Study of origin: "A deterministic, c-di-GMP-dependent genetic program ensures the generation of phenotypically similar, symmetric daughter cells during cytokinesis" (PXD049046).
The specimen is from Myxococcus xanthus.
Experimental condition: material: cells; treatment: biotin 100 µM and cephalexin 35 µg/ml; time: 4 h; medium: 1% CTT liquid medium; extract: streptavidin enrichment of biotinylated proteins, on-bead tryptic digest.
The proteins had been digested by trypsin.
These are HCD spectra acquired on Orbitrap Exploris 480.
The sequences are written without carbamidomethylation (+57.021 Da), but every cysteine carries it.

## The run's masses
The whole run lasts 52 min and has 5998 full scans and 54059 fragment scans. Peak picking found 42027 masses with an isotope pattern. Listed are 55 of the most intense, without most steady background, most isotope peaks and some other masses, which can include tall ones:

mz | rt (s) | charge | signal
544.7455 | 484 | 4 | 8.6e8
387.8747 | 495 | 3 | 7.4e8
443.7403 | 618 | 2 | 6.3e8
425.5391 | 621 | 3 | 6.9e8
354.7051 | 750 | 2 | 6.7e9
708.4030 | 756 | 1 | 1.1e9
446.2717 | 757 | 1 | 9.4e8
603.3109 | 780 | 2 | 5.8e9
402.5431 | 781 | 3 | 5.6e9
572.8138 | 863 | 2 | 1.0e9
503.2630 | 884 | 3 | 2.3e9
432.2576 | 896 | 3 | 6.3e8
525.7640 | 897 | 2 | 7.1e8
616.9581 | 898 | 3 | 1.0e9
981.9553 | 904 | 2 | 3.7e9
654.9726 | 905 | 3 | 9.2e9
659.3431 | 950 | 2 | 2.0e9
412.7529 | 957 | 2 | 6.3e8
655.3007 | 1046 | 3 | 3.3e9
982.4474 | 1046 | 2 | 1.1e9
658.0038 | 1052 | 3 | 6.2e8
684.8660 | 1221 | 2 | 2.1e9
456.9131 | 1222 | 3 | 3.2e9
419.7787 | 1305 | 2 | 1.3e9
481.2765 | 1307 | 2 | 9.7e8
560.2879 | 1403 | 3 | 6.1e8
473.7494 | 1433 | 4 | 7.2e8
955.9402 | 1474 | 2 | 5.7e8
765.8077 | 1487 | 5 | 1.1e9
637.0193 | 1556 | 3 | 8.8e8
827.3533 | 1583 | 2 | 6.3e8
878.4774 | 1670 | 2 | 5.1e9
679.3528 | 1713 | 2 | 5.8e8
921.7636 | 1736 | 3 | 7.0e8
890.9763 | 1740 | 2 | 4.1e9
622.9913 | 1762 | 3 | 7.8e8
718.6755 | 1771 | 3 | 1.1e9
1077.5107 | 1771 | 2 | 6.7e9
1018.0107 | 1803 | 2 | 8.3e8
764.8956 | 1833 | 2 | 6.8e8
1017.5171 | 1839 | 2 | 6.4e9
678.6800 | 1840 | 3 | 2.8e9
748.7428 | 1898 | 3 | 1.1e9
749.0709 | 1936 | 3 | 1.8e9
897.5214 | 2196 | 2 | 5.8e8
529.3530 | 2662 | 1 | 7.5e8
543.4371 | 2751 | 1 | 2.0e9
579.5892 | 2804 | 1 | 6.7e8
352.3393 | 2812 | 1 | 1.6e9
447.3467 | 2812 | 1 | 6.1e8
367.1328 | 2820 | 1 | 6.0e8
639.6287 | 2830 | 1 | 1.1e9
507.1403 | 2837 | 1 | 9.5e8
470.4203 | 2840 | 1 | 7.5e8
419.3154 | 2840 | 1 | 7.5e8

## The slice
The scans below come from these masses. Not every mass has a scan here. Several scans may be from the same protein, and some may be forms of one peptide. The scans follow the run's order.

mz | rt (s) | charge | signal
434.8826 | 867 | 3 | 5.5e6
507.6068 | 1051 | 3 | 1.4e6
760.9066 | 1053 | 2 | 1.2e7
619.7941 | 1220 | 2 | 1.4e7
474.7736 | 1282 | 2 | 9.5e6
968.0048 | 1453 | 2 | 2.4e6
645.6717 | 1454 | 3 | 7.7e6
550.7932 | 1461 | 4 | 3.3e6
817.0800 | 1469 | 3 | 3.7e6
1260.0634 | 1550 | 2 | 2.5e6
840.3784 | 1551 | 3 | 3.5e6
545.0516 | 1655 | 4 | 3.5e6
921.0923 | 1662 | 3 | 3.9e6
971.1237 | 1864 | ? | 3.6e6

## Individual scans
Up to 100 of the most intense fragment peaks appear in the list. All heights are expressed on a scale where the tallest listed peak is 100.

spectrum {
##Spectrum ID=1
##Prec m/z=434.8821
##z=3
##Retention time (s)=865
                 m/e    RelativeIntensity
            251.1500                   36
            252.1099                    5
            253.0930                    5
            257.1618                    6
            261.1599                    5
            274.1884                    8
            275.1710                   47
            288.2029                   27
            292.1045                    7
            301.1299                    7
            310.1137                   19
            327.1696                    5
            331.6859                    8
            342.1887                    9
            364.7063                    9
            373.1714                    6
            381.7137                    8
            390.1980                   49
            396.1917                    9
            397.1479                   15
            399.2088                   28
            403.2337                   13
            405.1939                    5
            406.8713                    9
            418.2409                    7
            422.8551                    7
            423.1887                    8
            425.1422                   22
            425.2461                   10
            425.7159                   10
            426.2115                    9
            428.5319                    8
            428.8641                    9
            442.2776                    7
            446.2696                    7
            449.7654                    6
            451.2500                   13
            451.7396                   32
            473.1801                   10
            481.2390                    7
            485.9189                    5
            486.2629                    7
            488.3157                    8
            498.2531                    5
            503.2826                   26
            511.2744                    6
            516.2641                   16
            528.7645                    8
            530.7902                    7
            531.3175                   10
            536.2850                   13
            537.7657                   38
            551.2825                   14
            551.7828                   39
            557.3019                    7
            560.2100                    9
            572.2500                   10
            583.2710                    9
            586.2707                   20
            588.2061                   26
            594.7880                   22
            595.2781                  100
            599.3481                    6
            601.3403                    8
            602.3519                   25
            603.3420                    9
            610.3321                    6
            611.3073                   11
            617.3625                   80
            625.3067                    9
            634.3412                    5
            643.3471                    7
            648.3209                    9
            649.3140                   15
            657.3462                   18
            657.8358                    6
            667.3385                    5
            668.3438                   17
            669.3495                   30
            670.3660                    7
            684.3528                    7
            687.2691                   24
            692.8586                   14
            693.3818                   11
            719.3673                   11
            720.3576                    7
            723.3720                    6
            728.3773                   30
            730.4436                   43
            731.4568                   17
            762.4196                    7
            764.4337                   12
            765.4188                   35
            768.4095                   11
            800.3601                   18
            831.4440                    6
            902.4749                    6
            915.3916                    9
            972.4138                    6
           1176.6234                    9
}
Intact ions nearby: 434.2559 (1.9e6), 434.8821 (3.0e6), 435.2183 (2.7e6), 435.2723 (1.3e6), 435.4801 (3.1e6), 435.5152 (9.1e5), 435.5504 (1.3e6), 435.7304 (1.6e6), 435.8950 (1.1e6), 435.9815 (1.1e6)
Suggested sequence: LDGDHYVLN[+0.9840]GAK (99%)
Fragment assignments: 595.2781: y_11++, 390.1980: y_4, 275.1710: y_3, 537.7657: y_10++, 765.4188: y_7, 451.7396: y_8++, 503.2826: y_5, 602.3519: y_6, 425.1422: int. DGDH, 586.2707: y_11-H2O++, 310.1137: int. GDH, 800.3601: b_7, 473.1801: int. GDHY, 528.7645: y_10-H2O++, 257.1618: y_3-H2O, 902.4749: y_8, 373.1714: y_4-NH3

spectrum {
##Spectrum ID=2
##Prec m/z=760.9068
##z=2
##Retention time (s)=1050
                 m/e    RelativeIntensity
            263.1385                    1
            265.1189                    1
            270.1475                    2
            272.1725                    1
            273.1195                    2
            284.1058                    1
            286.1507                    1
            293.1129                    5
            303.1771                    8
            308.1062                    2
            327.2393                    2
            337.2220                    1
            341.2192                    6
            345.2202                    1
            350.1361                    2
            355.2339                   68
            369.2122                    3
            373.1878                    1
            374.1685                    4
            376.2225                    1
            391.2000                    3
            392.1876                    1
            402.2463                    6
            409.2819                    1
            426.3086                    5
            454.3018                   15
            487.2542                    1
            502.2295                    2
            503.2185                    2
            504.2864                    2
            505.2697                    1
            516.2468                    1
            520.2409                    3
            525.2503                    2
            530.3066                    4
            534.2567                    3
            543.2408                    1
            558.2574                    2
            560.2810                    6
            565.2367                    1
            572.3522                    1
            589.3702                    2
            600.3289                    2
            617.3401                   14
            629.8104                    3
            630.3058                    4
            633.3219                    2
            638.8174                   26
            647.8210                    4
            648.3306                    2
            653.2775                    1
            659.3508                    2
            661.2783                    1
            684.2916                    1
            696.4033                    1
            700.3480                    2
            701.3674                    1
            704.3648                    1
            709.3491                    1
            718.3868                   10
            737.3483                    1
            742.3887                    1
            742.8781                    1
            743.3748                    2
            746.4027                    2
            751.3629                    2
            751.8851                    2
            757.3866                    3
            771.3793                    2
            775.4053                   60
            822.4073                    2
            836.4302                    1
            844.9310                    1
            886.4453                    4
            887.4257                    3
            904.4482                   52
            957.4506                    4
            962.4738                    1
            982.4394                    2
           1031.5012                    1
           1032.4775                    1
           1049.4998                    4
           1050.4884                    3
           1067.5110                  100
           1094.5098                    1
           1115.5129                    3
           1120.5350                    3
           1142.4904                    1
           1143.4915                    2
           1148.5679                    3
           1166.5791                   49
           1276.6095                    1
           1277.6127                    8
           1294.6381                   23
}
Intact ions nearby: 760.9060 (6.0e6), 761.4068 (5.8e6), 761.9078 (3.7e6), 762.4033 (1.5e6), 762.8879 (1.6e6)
Suggested sequence: LIQVYEGTSQVQR (99%)
Fragment assignments: 1067.5110: y_9, 355.2339: b_3, 775.4053: y_7, 904.4482: y_8, 1166.5791: y_10, 638.8174: y_11-H2O++, 1294.6381: y_11, 454.3018: b_4, 617.3401: y_5, 718.3868: y_6, 1277.6127: y_11-NH3, 303.1771: y_2, 402.2463: y_3, 341.2192: int. IQV, 426.3086: a_4, 293.1129: int. YE, 886.4453: y_8-H2O, 530.3066: y_4, 374.1685: int. GTSQ, 1049.4998: y_9-H2O, 647.8210: y_11++, 391.2000: int. QVY, 520.2409: int. QVYE, 887.4257: y_8-NH3, 1050.4884: y_9-NH3, 534.2567: y_9++, 1148.5679: y_10-H2O, 746.4027: b_6, 525.2503: y_9-H2O++, 350.1361: int. YEG, 327.2393: a_3, 263.1385: int. VY, 286.1507: y_2-NH3, 337.2220: b_3-H2O, 265.1189: int. YE-CO, 704.3648: y_12++

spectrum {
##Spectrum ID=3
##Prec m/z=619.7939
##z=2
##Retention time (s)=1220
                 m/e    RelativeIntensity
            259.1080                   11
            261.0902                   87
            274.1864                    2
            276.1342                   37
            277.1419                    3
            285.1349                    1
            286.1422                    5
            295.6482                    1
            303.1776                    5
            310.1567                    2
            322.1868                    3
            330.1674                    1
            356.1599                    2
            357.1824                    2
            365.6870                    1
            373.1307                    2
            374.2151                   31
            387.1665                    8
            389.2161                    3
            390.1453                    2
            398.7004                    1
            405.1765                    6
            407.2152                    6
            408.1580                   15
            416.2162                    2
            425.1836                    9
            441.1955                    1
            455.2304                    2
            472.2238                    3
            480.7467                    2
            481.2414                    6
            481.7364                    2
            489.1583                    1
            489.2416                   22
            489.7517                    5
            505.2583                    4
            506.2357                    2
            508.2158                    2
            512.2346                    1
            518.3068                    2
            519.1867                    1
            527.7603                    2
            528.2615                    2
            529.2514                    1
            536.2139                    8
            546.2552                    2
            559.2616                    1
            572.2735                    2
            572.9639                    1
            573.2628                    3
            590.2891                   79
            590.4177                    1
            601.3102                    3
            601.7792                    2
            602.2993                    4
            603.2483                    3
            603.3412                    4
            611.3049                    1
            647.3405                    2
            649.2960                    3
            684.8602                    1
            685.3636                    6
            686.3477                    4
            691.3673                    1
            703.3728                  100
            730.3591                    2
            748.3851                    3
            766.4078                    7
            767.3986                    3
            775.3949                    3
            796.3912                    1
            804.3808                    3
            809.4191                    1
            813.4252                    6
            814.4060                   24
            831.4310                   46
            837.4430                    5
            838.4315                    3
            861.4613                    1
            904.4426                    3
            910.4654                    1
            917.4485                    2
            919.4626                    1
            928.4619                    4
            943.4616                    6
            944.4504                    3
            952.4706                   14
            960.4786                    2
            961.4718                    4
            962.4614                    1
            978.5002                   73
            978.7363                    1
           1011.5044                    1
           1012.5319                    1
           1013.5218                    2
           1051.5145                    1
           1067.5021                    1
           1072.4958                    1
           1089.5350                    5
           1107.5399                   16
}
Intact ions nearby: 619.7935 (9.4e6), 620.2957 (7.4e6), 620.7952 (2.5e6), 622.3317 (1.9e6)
Suggested sequence: MEFQLTDAQR (99%)
Fragment assignments: 703.3728: y_6, 261.0902: b_2, 590.2891: y_5, 978.5002: y_8, 831.4310: y_7, 276.1342: int. FQ, 374.2151: y_3, 814.4060: y_7-NH3, 489.2416: y_4, 1107.5399: y_9, 408.1580: b_3, 387.1665: int. EFQ-H2O, 536.2139: b_4, 407.2152: y_7-H2O++, 481.2414: y_8-NH3++, 405.1765: int. EFQ, 813.4252: y_7-H2O, 685.3636: y_6-H2O, 303.1776: y_2, 1089.5350: y_9-H2O, 489.7517: y_8++, 686.3477: y_6-NH3, 961.4718: y_8-NH3, 389.2161: int. FQL, 649.2960: b_5, 573.2628: y_5-NH3, 416.2162: y_7++, 390.1453: b_3-H2O, 572.2735: y_5-H2O, 480.7467: y_8-H2O++, 330.1674: int. LTD, 519.1867: b_4-NH3, 295.6482: y_5++

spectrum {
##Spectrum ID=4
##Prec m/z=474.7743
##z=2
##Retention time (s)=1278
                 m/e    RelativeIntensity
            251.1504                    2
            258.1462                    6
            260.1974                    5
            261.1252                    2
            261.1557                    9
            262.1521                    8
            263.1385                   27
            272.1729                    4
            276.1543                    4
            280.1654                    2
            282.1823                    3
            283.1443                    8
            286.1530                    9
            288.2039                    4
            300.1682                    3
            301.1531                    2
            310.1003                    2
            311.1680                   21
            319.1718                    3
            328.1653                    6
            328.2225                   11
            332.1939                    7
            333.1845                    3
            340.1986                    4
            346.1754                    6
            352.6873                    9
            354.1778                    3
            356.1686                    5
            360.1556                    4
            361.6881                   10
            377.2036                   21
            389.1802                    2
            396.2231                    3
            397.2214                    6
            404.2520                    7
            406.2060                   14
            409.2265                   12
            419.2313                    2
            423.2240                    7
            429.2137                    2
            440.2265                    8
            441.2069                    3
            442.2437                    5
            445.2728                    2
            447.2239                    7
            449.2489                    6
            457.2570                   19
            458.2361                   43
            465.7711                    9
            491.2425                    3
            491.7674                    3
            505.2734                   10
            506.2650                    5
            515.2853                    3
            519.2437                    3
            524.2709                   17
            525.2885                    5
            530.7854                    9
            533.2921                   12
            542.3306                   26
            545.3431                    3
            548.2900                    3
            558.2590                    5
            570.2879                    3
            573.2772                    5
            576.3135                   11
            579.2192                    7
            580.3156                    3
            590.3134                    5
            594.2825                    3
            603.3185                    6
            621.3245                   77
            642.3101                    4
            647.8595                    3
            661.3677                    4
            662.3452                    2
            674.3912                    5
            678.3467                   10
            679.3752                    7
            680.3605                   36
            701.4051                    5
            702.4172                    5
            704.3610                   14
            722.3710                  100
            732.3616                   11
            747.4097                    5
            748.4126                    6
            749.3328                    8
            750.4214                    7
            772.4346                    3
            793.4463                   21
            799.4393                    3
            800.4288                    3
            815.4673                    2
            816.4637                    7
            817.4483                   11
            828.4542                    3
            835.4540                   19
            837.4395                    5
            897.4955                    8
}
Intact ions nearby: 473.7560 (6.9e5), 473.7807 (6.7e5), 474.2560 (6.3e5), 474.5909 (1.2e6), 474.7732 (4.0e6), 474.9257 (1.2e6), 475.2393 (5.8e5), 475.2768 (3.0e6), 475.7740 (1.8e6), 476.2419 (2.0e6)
Suggested sequence: LLTPFTEK (99%)
Fragment assignments: 722.3710: y_6, 621.3245: y_5, 377.2036: y_3, 311.1680: y_5++, 835.4540: y_7, 524.2709: y_4, 704.3610: y_6-H2O, 409.2265: y_7-H2O++, 817.4483: y_7-H2O, 328.2225: b_3, 361.6881: y_6++, 465.7711: p-H2O++, 352.6873: y_6-H2O++, 447.2239: int. TPFT, 346.1754: int. TPF, 603.3185: y_5-H2O, 328.1653: int. TPF-H2O, 258.1462: y_2-H2O, 506.2650: y_4-H2O, 276.1543: y_2
Looks chimeric with: VYVYFAHPIANK/3 at m/z 474.59, with 261.1557: y_2, 263.1385: b_2, 332.1939: y_3, 445.2728: y_4, 542.3306: y_5, 750.4214: y_7, 897.4955: y_8

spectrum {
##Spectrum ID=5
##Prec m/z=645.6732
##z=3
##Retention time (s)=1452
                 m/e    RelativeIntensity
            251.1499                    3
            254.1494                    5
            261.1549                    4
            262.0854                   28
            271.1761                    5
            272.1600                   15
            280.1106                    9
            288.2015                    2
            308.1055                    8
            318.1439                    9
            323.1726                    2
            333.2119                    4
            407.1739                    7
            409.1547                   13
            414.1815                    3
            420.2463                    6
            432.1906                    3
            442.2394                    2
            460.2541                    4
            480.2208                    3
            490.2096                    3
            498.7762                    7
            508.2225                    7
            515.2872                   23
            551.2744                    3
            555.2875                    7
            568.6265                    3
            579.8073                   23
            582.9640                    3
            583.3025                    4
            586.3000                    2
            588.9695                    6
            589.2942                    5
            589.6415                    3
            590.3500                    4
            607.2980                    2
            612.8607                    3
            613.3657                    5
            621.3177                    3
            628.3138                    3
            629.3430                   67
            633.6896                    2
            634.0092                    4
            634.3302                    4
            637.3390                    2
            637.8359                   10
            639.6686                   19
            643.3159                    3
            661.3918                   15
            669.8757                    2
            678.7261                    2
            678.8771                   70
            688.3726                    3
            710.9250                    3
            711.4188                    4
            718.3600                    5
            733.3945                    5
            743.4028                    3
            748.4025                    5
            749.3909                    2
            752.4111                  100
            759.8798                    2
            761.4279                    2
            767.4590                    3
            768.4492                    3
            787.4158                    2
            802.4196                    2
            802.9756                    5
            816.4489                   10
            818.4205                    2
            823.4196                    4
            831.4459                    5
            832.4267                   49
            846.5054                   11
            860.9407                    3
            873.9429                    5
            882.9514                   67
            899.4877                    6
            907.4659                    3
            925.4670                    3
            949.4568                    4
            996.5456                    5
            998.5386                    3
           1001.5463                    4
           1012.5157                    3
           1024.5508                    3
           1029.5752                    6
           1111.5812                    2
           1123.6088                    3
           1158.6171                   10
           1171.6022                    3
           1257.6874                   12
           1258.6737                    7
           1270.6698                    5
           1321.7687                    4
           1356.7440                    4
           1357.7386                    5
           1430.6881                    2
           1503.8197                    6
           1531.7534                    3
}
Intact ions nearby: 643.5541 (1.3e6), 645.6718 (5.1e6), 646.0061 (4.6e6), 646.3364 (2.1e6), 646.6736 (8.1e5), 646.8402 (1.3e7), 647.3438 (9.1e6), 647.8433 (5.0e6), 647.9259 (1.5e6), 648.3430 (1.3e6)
Suggested sequence: GITCFVVEGRPEGLSVSK (99%)
Fragment assignments: 752.4111: y_14++, 678.8771: y_13++, 882.9514: y_16++, 629.3430: y_12++, 832.4267: y_15++, 262.0854: int. TC, 515.2872: y_10++, 579.8073: y_11++, 639.6686: p-H2O+++, 272.1600: b_3, 409.1547: int. TCF, 1257.6874: y_12, 1158.6171: y_11, 816.4489: y_8, 280.1106: int. CF-CO, 308.1055: int. CF, 555.2875: y_15+++, 407.1739: int. CFV, 508.2225: int. TCFV, 420.2463: y_4, 588.9695: y_16+++, 1029.5752: y_10, 1503.8197: y_14, 1357.7386: y_13 13C, 254.1494: b_3-H2O, 873.9429: y_16-H2O++, 1356.7440: y_13, 333.2119: y_3, 590.3500: y_6, 823.4196: y_15-H2O++, 551.2744: b_10-H2O++, 414.1815: b_4-H2O, 743.4028: y_14-H2O++, 432.1906: b_4, 442.2394: int. VEGR, 669.8757: y_13-H2O++

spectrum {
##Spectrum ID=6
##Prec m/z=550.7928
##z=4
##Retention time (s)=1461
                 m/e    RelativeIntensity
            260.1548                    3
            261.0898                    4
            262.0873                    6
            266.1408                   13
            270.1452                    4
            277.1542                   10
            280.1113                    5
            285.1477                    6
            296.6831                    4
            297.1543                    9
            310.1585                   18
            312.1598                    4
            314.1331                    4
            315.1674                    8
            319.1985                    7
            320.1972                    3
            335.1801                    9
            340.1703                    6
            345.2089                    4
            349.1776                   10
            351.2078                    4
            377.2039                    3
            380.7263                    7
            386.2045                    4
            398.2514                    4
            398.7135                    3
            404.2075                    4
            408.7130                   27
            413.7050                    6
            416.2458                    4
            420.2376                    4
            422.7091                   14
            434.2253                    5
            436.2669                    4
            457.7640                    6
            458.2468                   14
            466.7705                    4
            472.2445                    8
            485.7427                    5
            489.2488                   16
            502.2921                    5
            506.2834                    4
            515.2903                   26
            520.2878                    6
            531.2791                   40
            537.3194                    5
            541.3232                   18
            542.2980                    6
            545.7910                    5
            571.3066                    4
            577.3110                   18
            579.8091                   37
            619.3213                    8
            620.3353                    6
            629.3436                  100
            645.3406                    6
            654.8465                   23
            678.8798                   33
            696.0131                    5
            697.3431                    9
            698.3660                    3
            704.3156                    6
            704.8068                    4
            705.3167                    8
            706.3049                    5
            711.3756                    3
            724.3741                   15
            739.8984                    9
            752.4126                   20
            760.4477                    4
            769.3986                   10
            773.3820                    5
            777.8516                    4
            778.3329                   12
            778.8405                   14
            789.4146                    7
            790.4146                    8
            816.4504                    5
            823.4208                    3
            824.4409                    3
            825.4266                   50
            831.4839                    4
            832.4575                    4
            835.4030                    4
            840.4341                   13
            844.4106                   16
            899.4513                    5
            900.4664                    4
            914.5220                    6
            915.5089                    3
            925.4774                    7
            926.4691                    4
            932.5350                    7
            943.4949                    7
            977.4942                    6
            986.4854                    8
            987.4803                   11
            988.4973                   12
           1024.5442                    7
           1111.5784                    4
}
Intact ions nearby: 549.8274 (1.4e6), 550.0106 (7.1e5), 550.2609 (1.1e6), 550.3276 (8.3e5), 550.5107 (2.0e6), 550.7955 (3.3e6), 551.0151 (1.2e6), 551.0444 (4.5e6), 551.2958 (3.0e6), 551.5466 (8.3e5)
Relative to scan 5, this peptide measures about 265.14 Da heavier. Recurring here: scan 5's y_4, y_8, y_10++, y_11++, y_12++, y_13++ and y_14++. Shifted by that mass: scan 5's b_4 to 697.3431 (b_6 here).
Suggested sequence: HKGITCFVVEGRPEGLSVSK (90%)
Fragment assignments: 629.3436: y_12++, 825.4266: b_15-H2O++, 579.8091: y_11++, 678.8798: y_13++, 515.2903: y_10++, 752.4126: y_14++, 844.4106: b_7, 422.7091: b_7++, 349.1776: b_6++, 697.3431: b_6, 315.1674: b_8+++, 472.2445: b_8++, 1024.5442: b_9-H2O, 943.4949: b_8, 925.4774: b_8-H2O, 520.2878: b_5-NH3, 262.0873: int. TC, 413.7050: b_7-H2O++, 620.3353: y_12-H2O++, 340.1703: b_6-H2O++, 816.4504: y_8, 537.3194: b_5, 420.2376: y_4, 571.3066: y_11-NH3++, 506.2834: y_10-H2O++, 926.4691: b_8-NH3, 436.2669: b_4, 260.1548: b_5-H2O++, 823.4208: y_15-H2O++

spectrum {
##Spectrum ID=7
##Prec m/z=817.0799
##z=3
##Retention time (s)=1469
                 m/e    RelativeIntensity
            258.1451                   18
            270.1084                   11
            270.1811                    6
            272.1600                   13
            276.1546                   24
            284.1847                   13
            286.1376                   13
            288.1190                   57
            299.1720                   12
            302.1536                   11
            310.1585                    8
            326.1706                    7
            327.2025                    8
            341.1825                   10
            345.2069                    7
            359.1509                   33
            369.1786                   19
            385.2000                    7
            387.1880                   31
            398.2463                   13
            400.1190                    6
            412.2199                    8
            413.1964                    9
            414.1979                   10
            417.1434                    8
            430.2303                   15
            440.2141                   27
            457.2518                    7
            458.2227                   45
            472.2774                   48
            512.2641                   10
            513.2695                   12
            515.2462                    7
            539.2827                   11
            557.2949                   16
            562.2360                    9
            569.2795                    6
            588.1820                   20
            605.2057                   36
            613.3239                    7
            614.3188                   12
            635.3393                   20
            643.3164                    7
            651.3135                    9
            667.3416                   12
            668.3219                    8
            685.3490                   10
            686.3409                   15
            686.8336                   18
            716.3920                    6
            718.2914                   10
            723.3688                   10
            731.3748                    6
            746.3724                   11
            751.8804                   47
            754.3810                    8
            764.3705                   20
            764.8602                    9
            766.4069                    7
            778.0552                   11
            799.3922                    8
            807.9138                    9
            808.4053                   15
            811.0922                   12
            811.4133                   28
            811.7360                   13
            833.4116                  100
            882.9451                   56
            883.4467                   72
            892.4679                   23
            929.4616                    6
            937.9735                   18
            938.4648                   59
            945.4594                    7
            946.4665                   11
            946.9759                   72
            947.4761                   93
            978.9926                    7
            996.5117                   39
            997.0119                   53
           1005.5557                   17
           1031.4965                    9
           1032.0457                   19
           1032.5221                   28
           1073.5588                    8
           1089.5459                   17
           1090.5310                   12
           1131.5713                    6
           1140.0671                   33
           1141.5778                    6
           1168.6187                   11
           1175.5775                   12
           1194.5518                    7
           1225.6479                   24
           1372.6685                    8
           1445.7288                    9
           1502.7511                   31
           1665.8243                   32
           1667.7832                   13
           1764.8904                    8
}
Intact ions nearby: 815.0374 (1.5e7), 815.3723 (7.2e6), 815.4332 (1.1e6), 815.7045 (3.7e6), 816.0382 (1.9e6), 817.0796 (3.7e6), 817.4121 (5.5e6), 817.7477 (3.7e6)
Suggested sequence: VATDAVQVYGGYGYIKEYPVEK (99%)
Fragment assignments: 833.4116: y_14++, 947.4761: b_9, 946.9759: y_16++, 883.4467: y_15++ 13C, 938.4648: y_16-NH3++, 288.1190: int. ATD, 882.9451: y_15++, 997.0119: y_17++ 13C, 472.2774: y_4, 751.8804: y_13++, 458.2227: b_5, 996.5117: y_17++, 1140.0671: y_20++, 1665.8243: y_14, 387.1880: b_4, 1502.7511: y_13, 811.4133: p-NH3+++, 440.2141: b_5-H2O, 1225.6479: y_10, 276.1546: y_2, 892.4679: y_7, 764.3705: y_6, 635.3393: y_5, 369.1786: b_4-H2O, 1032.0457: y_18++, 258.1451: y_2-H2O, 937.9735: y_16-H2O++, 1089.5459: y_19++, 1005.5557: y_8, 557.2949: b_6, 686.3409: y_11-NH3++, 430.2303: a_5, 286.1376: int. DAV, 272.1600: b_3, 811.0922: p-H2O+++, 667.3416: b_7-H2O, 299.1720: int. AVQ, 1175.5775: y_21++, 270.1084: int. ATD-H2O, 539.2827: b_6-H2O, 746.3724: y_6-H2O, 1168.6187: y_9, 723.3688: y_12++, 414.1979: int. DAVQ, 685.3490: b_7, 1445.7288: y_12, 1764.8904: y_15, 327.2025: int. VQV, 668.3219: b_7-NH3, 326.1706: int. PVE, 613.3239: y_10++, 766.4069: b_8-H2O, 929.4616: b_9-H2O, 1131.5713: y_20-NH3++

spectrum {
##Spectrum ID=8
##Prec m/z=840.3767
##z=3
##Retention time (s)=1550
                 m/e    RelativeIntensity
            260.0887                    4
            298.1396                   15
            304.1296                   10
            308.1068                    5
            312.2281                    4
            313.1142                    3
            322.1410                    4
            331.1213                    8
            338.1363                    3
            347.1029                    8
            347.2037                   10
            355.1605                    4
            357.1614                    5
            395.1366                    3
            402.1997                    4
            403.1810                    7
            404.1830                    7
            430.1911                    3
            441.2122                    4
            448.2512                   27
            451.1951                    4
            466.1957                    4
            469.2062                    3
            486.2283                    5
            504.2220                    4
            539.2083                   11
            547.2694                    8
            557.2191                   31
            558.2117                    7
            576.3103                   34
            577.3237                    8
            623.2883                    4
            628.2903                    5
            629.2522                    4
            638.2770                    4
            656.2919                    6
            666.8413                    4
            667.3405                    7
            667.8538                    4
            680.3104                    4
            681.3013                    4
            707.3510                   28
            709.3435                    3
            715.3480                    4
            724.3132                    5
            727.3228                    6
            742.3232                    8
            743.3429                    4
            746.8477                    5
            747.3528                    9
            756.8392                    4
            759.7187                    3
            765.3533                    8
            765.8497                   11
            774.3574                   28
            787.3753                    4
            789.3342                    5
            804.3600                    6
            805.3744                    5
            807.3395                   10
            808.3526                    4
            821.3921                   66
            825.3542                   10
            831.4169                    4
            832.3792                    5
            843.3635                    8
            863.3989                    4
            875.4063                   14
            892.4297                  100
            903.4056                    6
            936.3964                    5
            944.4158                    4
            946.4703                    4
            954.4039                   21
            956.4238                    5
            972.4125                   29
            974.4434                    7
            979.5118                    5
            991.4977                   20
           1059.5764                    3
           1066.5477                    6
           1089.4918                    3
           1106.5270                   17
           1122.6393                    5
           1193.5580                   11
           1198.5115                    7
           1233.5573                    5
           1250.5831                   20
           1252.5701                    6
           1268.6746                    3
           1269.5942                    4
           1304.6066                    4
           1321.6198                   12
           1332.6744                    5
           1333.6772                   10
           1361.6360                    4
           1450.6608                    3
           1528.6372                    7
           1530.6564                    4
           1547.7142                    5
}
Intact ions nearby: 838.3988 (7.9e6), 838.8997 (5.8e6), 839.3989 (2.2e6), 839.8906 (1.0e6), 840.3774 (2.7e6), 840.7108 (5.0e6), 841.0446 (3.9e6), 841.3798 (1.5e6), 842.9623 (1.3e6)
Suggested sequence: FSSFCLTEPEAGSDVANMQTTAR (99%)
Fragment assignments: 892.4297: y_8, 821.3921: y_7, 576.3103: y_5, 557.2191: int. PEAGSD, 972.4125: b_8, 774.3574: y_15++, 707.3510: y_6, 448.2512: y_4, 954.4039: b_8-H2O, 991.4977: y_9, 1250.5831: y_12, 1106.5270: y_10, 298.1396: int. PEA, 875.4063: y_8-NH3, 1321.6198: y_13, 1193.5580: y_11, 765.8497: y_15-NH3++, 825.3542: b_7-H2O, 347.2037: y_3, 304.1296: b_3-H2O, 765.3533: y_15-H2O++, 742.3232: b_6, 843.3635: b_7, 1528.6372: b_14, 1198.5115: b_10, 804.3600: y_7-NH3, 1547.7142: y_15, 724.3132: b_6-H2O, 1233.5573: y_12-NH3, 308.1068: int. FC, 355.1605: int. PEAG, 441.2122: a_4, 260.0887: int. GSD, 322.1410: b_3, 451.1951: b_4-H2O, 944.4158: a_8, 402.1997: y_7-H2O++, 1089.4918: y_10-NH3, 1450.6608: y_14, 395.1366: int. SFC, 469.2062: b_4

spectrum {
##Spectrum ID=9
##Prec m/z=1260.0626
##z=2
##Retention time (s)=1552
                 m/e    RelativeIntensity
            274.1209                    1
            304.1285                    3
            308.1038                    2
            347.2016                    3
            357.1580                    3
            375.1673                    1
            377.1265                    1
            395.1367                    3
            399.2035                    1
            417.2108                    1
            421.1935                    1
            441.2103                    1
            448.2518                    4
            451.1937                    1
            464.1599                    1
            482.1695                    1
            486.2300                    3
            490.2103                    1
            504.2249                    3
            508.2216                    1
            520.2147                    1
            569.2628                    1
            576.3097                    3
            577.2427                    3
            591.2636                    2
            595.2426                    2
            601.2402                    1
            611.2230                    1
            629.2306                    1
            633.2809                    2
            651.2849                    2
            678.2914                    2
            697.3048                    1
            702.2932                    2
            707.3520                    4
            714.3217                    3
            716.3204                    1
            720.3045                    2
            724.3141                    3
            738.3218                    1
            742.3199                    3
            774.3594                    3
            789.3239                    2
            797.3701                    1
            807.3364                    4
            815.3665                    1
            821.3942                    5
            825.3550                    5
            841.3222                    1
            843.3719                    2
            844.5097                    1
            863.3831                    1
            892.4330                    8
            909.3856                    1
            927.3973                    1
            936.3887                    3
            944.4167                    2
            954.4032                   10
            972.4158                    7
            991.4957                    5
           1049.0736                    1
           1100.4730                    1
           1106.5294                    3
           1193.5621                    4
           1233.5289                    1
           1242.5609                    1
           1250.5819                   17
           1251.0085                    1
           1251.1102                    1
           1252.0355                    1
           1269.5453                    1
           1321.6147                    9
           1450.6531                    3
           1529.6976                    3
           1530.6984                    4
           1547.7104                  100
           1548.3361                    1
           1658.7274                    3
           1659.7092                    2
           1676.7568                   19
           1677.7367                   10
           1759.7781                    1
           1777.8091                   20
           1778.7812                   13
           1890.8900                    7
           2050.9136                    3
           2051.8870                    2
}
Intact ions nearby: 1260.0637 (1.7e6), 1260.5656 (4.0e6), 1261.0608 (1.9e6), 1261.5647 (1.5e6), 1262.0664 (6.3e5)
The same neutral mass as scan 8, at another charge and at about the same time. Shared peaks include scan 8's y_9, y_10, y_11, y_12, y_13, y_14, y_15 and y_15++.
Suggested sequence: FSSFCLTEPEAGSDVANMQTTAR (99%)
Fragment assignments: 1547.7104: y_15, 1777.8091: y_17, 1676.7568: y_16, 1250.5819: y_12, 954.4032: b_8-H2O, 1321.6147: y_13, 892.4330: y_8, 972.4158: b_8, 1890.8900: y_18, 991.4957: y_9, 825.3550: b_7-H2O, 821.3942: y_7, 448.2518: y_4, 1530.6984: y_15-NH3, 1193.5621: y_11, 707.3520: y_6, 576.3097: y_5, 304.1285: b_3-H2O, 1658.7274: y_16-H2O, 1450.6531: y_14, 2050.9136: y_19, 357.1580: int. CLT-H2O, 724.3141: b_6-H2O, 774.3594: y_15++, 1106.5294: y_10, 347.2016: y_3, 742.3199: b_6, 395.1367: int. SFC, 1529.6976: y_15-H2O, 308.1038: int. FC, 843.3719: b_7, 944.4167: a_8, 1659.7092: y_16-NH3, 377.1265: int. SFC-H2O, 508.2216: int. SFCL, 611.2230: b_5-H2O, 482.1695: int. SSFC, 601.2402: a_5, 375.1673: int. CLT, 1759.7781: y_17-H2O, 451.1937: b_4-H2O, 1269.5453: b_11, 274.1209: int. CL, 629.2306: b_5, 421.1935: int. FCL

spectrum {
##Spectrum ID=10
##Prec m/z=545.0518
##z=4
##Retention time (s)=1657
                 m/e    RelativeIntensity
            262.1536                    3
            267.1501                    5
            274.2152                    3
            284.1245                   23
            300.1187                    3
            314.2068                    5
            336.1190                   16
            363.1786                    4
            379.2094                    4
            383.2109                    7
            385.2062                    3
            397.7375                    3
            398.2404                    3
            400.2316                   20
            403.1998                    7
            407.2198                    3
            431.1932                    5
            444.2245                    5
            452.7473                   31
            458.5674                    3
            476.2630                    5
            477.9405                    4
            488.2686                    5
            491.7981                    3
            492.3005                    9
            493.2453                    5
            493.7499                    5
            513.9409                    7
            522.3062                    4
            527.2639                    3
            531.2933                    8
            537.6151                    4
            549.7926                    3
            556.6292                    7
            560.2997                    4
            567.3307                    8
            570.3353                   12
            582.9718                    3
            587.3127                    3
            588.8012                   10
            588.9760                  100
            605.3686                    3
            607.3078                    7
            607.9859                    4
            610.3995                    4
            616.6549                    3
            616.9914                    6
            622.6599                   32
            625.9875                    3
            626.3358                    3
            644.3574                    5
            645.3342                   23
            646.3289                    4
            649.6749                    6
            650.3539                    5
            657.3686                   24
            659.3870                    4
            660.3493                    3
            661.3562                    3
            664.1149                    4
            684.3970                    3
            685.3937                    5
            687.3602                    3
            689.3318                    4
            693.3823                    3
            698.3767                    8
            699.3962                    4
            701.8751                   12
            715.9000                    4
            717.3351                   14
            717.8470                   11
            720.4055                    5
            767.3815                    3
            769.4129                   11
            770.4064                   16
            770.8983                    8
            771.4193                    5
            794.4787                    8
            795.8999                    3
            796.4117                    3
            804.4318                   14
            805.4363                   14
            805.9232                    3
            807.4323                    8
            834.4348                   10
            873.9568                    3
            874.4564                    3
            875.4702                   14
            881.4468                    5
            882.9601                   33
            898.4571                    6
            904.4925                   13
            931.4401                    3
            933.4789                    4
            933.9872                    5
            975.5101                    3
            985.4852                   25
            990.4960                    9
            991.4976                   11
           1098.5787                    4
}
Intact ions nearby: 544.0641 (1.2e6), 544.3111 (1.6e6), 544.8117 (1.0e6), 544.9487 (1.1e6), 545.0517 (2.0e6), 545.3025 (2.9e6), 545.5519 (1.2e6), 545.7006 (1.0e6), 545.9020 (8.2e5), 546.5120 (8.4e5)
Suggested sequence: VLVTPGAHILSFEVNRPGDR (99%)
Fragment assignments: 588.9760: y_16+++, 882.9601: y_16++, 622.6599: y_17+++, 645.3342: y_11++, 770.4064: y_13++, 701.8751: y_12++, 834.4348: y_15++, 492.3005: b_10-H2O++, 513.9409: y_13+++, 556.6292: y_15+++, 314.2068: int. LVT, 933.9872: y_17++ 13C, 444.2245: y_4, 476.2630: int. PGAHI, 537.6151: y_14+++, 379.2094: int. GAHI, 363.1786: int. PGAH, 933.4789: y_17++, 407.2198: y_7++, 874.4564: y_16-NH3++, 796.4117: y_7-NH3, 693.3823: y_19+++, 805.9232: y_14++, 873.9568: y_16-H2O++

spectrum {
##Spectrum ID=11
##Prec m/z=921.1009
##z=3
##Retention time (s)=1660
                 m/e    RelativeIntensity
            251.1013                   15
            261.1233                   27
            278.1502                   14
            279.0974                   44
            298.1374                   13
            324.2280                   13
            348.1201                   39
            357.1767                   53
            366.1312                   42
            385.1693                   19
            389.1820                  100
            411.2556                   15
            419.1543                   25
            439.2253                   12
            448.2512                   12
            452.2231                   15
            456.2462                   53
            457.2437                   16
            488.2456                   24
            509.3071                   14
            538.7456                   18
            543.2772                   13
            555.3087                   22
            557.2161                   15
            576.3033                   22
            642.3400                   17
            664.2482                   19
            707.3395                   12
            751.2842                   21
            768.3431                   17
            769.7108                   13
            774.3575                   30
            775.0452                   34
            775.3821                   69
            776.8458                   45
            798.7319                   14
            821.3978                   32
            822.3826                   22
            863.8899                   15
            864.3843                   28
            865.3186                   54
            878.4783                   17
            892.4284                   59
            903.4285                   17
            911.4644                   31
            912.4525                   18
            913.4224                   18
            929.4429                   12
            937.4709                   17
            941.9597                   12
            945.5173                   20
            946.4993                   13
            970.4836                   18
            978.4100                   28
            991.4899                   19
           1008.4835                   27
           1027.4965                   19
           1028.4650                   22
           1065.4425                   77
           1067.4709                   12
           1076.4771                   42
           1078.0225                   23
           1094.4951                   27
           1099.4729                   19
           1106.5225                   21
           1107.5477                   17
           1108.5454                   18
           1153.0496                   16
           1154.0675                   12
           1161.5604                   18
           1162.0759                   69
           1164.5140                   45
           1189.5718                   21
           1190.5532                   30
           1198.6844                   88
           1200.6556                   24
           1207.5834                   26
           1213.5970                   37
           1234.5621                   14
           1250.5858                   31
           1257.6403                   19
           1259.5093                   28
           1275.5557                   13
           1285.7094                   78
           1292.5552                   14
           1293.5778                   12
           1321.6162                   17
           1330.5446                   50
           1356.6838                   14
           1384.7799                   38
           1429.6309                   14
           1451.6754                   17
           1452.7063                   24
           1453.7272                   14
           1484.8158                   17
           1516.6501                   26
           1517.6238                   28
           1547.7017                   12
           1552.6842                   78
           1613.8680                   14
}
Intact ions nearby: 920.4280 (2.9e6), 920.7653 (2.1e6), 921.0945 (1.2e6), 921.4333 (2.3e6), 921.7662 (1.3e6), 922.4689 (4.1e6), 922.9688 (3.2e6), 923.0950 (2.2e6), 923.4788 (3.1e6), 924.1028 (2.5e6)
Suggested sequence: LKFSSFCLTEPEAGSDVANMQTTAR via the M+1 peak (90%)
Fragment assignments: 775.3821: b_14-H2O++, 892.4284: y_8, 1213.5970: b_10, 821.3978: y_7, 1250.5858: y_12, 774.3575: y_15++, 576.3033: y_5, 1106.5225: y_10, 991.4899: y_9, 1027.4965: b_19++, 1321.6162: y_13, 1293.5778: b_24++, 448.2512: y_4, 707.3395: y_6, 1547.7017: y_15

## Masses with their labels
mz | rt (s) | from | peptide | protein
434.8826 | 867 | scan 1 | LDGDHYVLN[+0.9840]GAK | Acyl-CoA dehydrogenase (A0AAE6G4U7)
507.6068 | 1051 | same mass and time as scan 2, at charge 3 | LIQVYEGTSQVQR | Acyl-CoA dehydrogenase (A0AAE6G4U7)
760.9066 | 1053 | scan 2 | LIQVYEGTSQVQR | Acyl-CoA dehydrogenase (A0AAE6G4U7)
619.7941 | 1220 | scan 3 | MEFQLTDAQR | Acyl-CoA dehydrogenase (A0AAE6G4U7)
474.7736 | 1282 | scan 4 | LLTPFTEK | Acyl-CoA dehydrogenase (A0AAE6G4U7)
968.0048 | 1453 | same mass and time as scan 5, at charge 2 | GITCFVVEGRPEGLSVSK | Acyl-CoA dehydrogenase (A0AAE6G4U7)
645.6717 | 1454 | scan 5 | GITCFVVEGRPEGLSVSK | Acyl-CoA dehydrogenase (A0AAE6G4U7)
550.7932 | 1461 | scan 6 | HKGITCFVVEGRPEGLSVSK | Acyl-CoA dehydrogenase (A0AAE6G4U7)
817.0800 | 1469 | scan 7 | VATDAVQVYGGYGYIKEYPVEK | Acyl-CoA dehydrogenase (A0AAE6G4U7)
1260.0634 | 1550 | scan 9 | FSSFCLTEPEAGSDVANMQTTAR | Acyl-CoA dehydrogenase (A0AAE6G4U7)
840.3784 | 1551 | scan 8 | FSSFCLTEPEAGSDVANMQTTAR | Acyl-CoA dehydrogenase (A0AAE6G4U7)
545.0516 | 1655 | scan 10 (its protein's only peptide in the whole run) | VLVTPGAHILSFEVNRPGDR | Uncharacterized protein (Q1D6R9) (rests on one peptide)
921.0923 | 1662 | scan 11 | LKFSSFCLTEPEAGSDVANMQTTAR via the M+1 peak | Acyl-CoA dehydrogenase (A0AAE6G4U7)
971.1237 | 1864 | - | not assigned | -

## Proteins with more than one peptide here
- Scans 1, 2, 3, 4, 5, 6, 7, 8, 9 and 11: 9 peptides of Acyl-CoA dehydrogenase (BHS09_29615, A0AAE6G4U7). These scans cover residues 1-10, 109-153, 177-196, 329-350 and 357-369 of its 378 residues.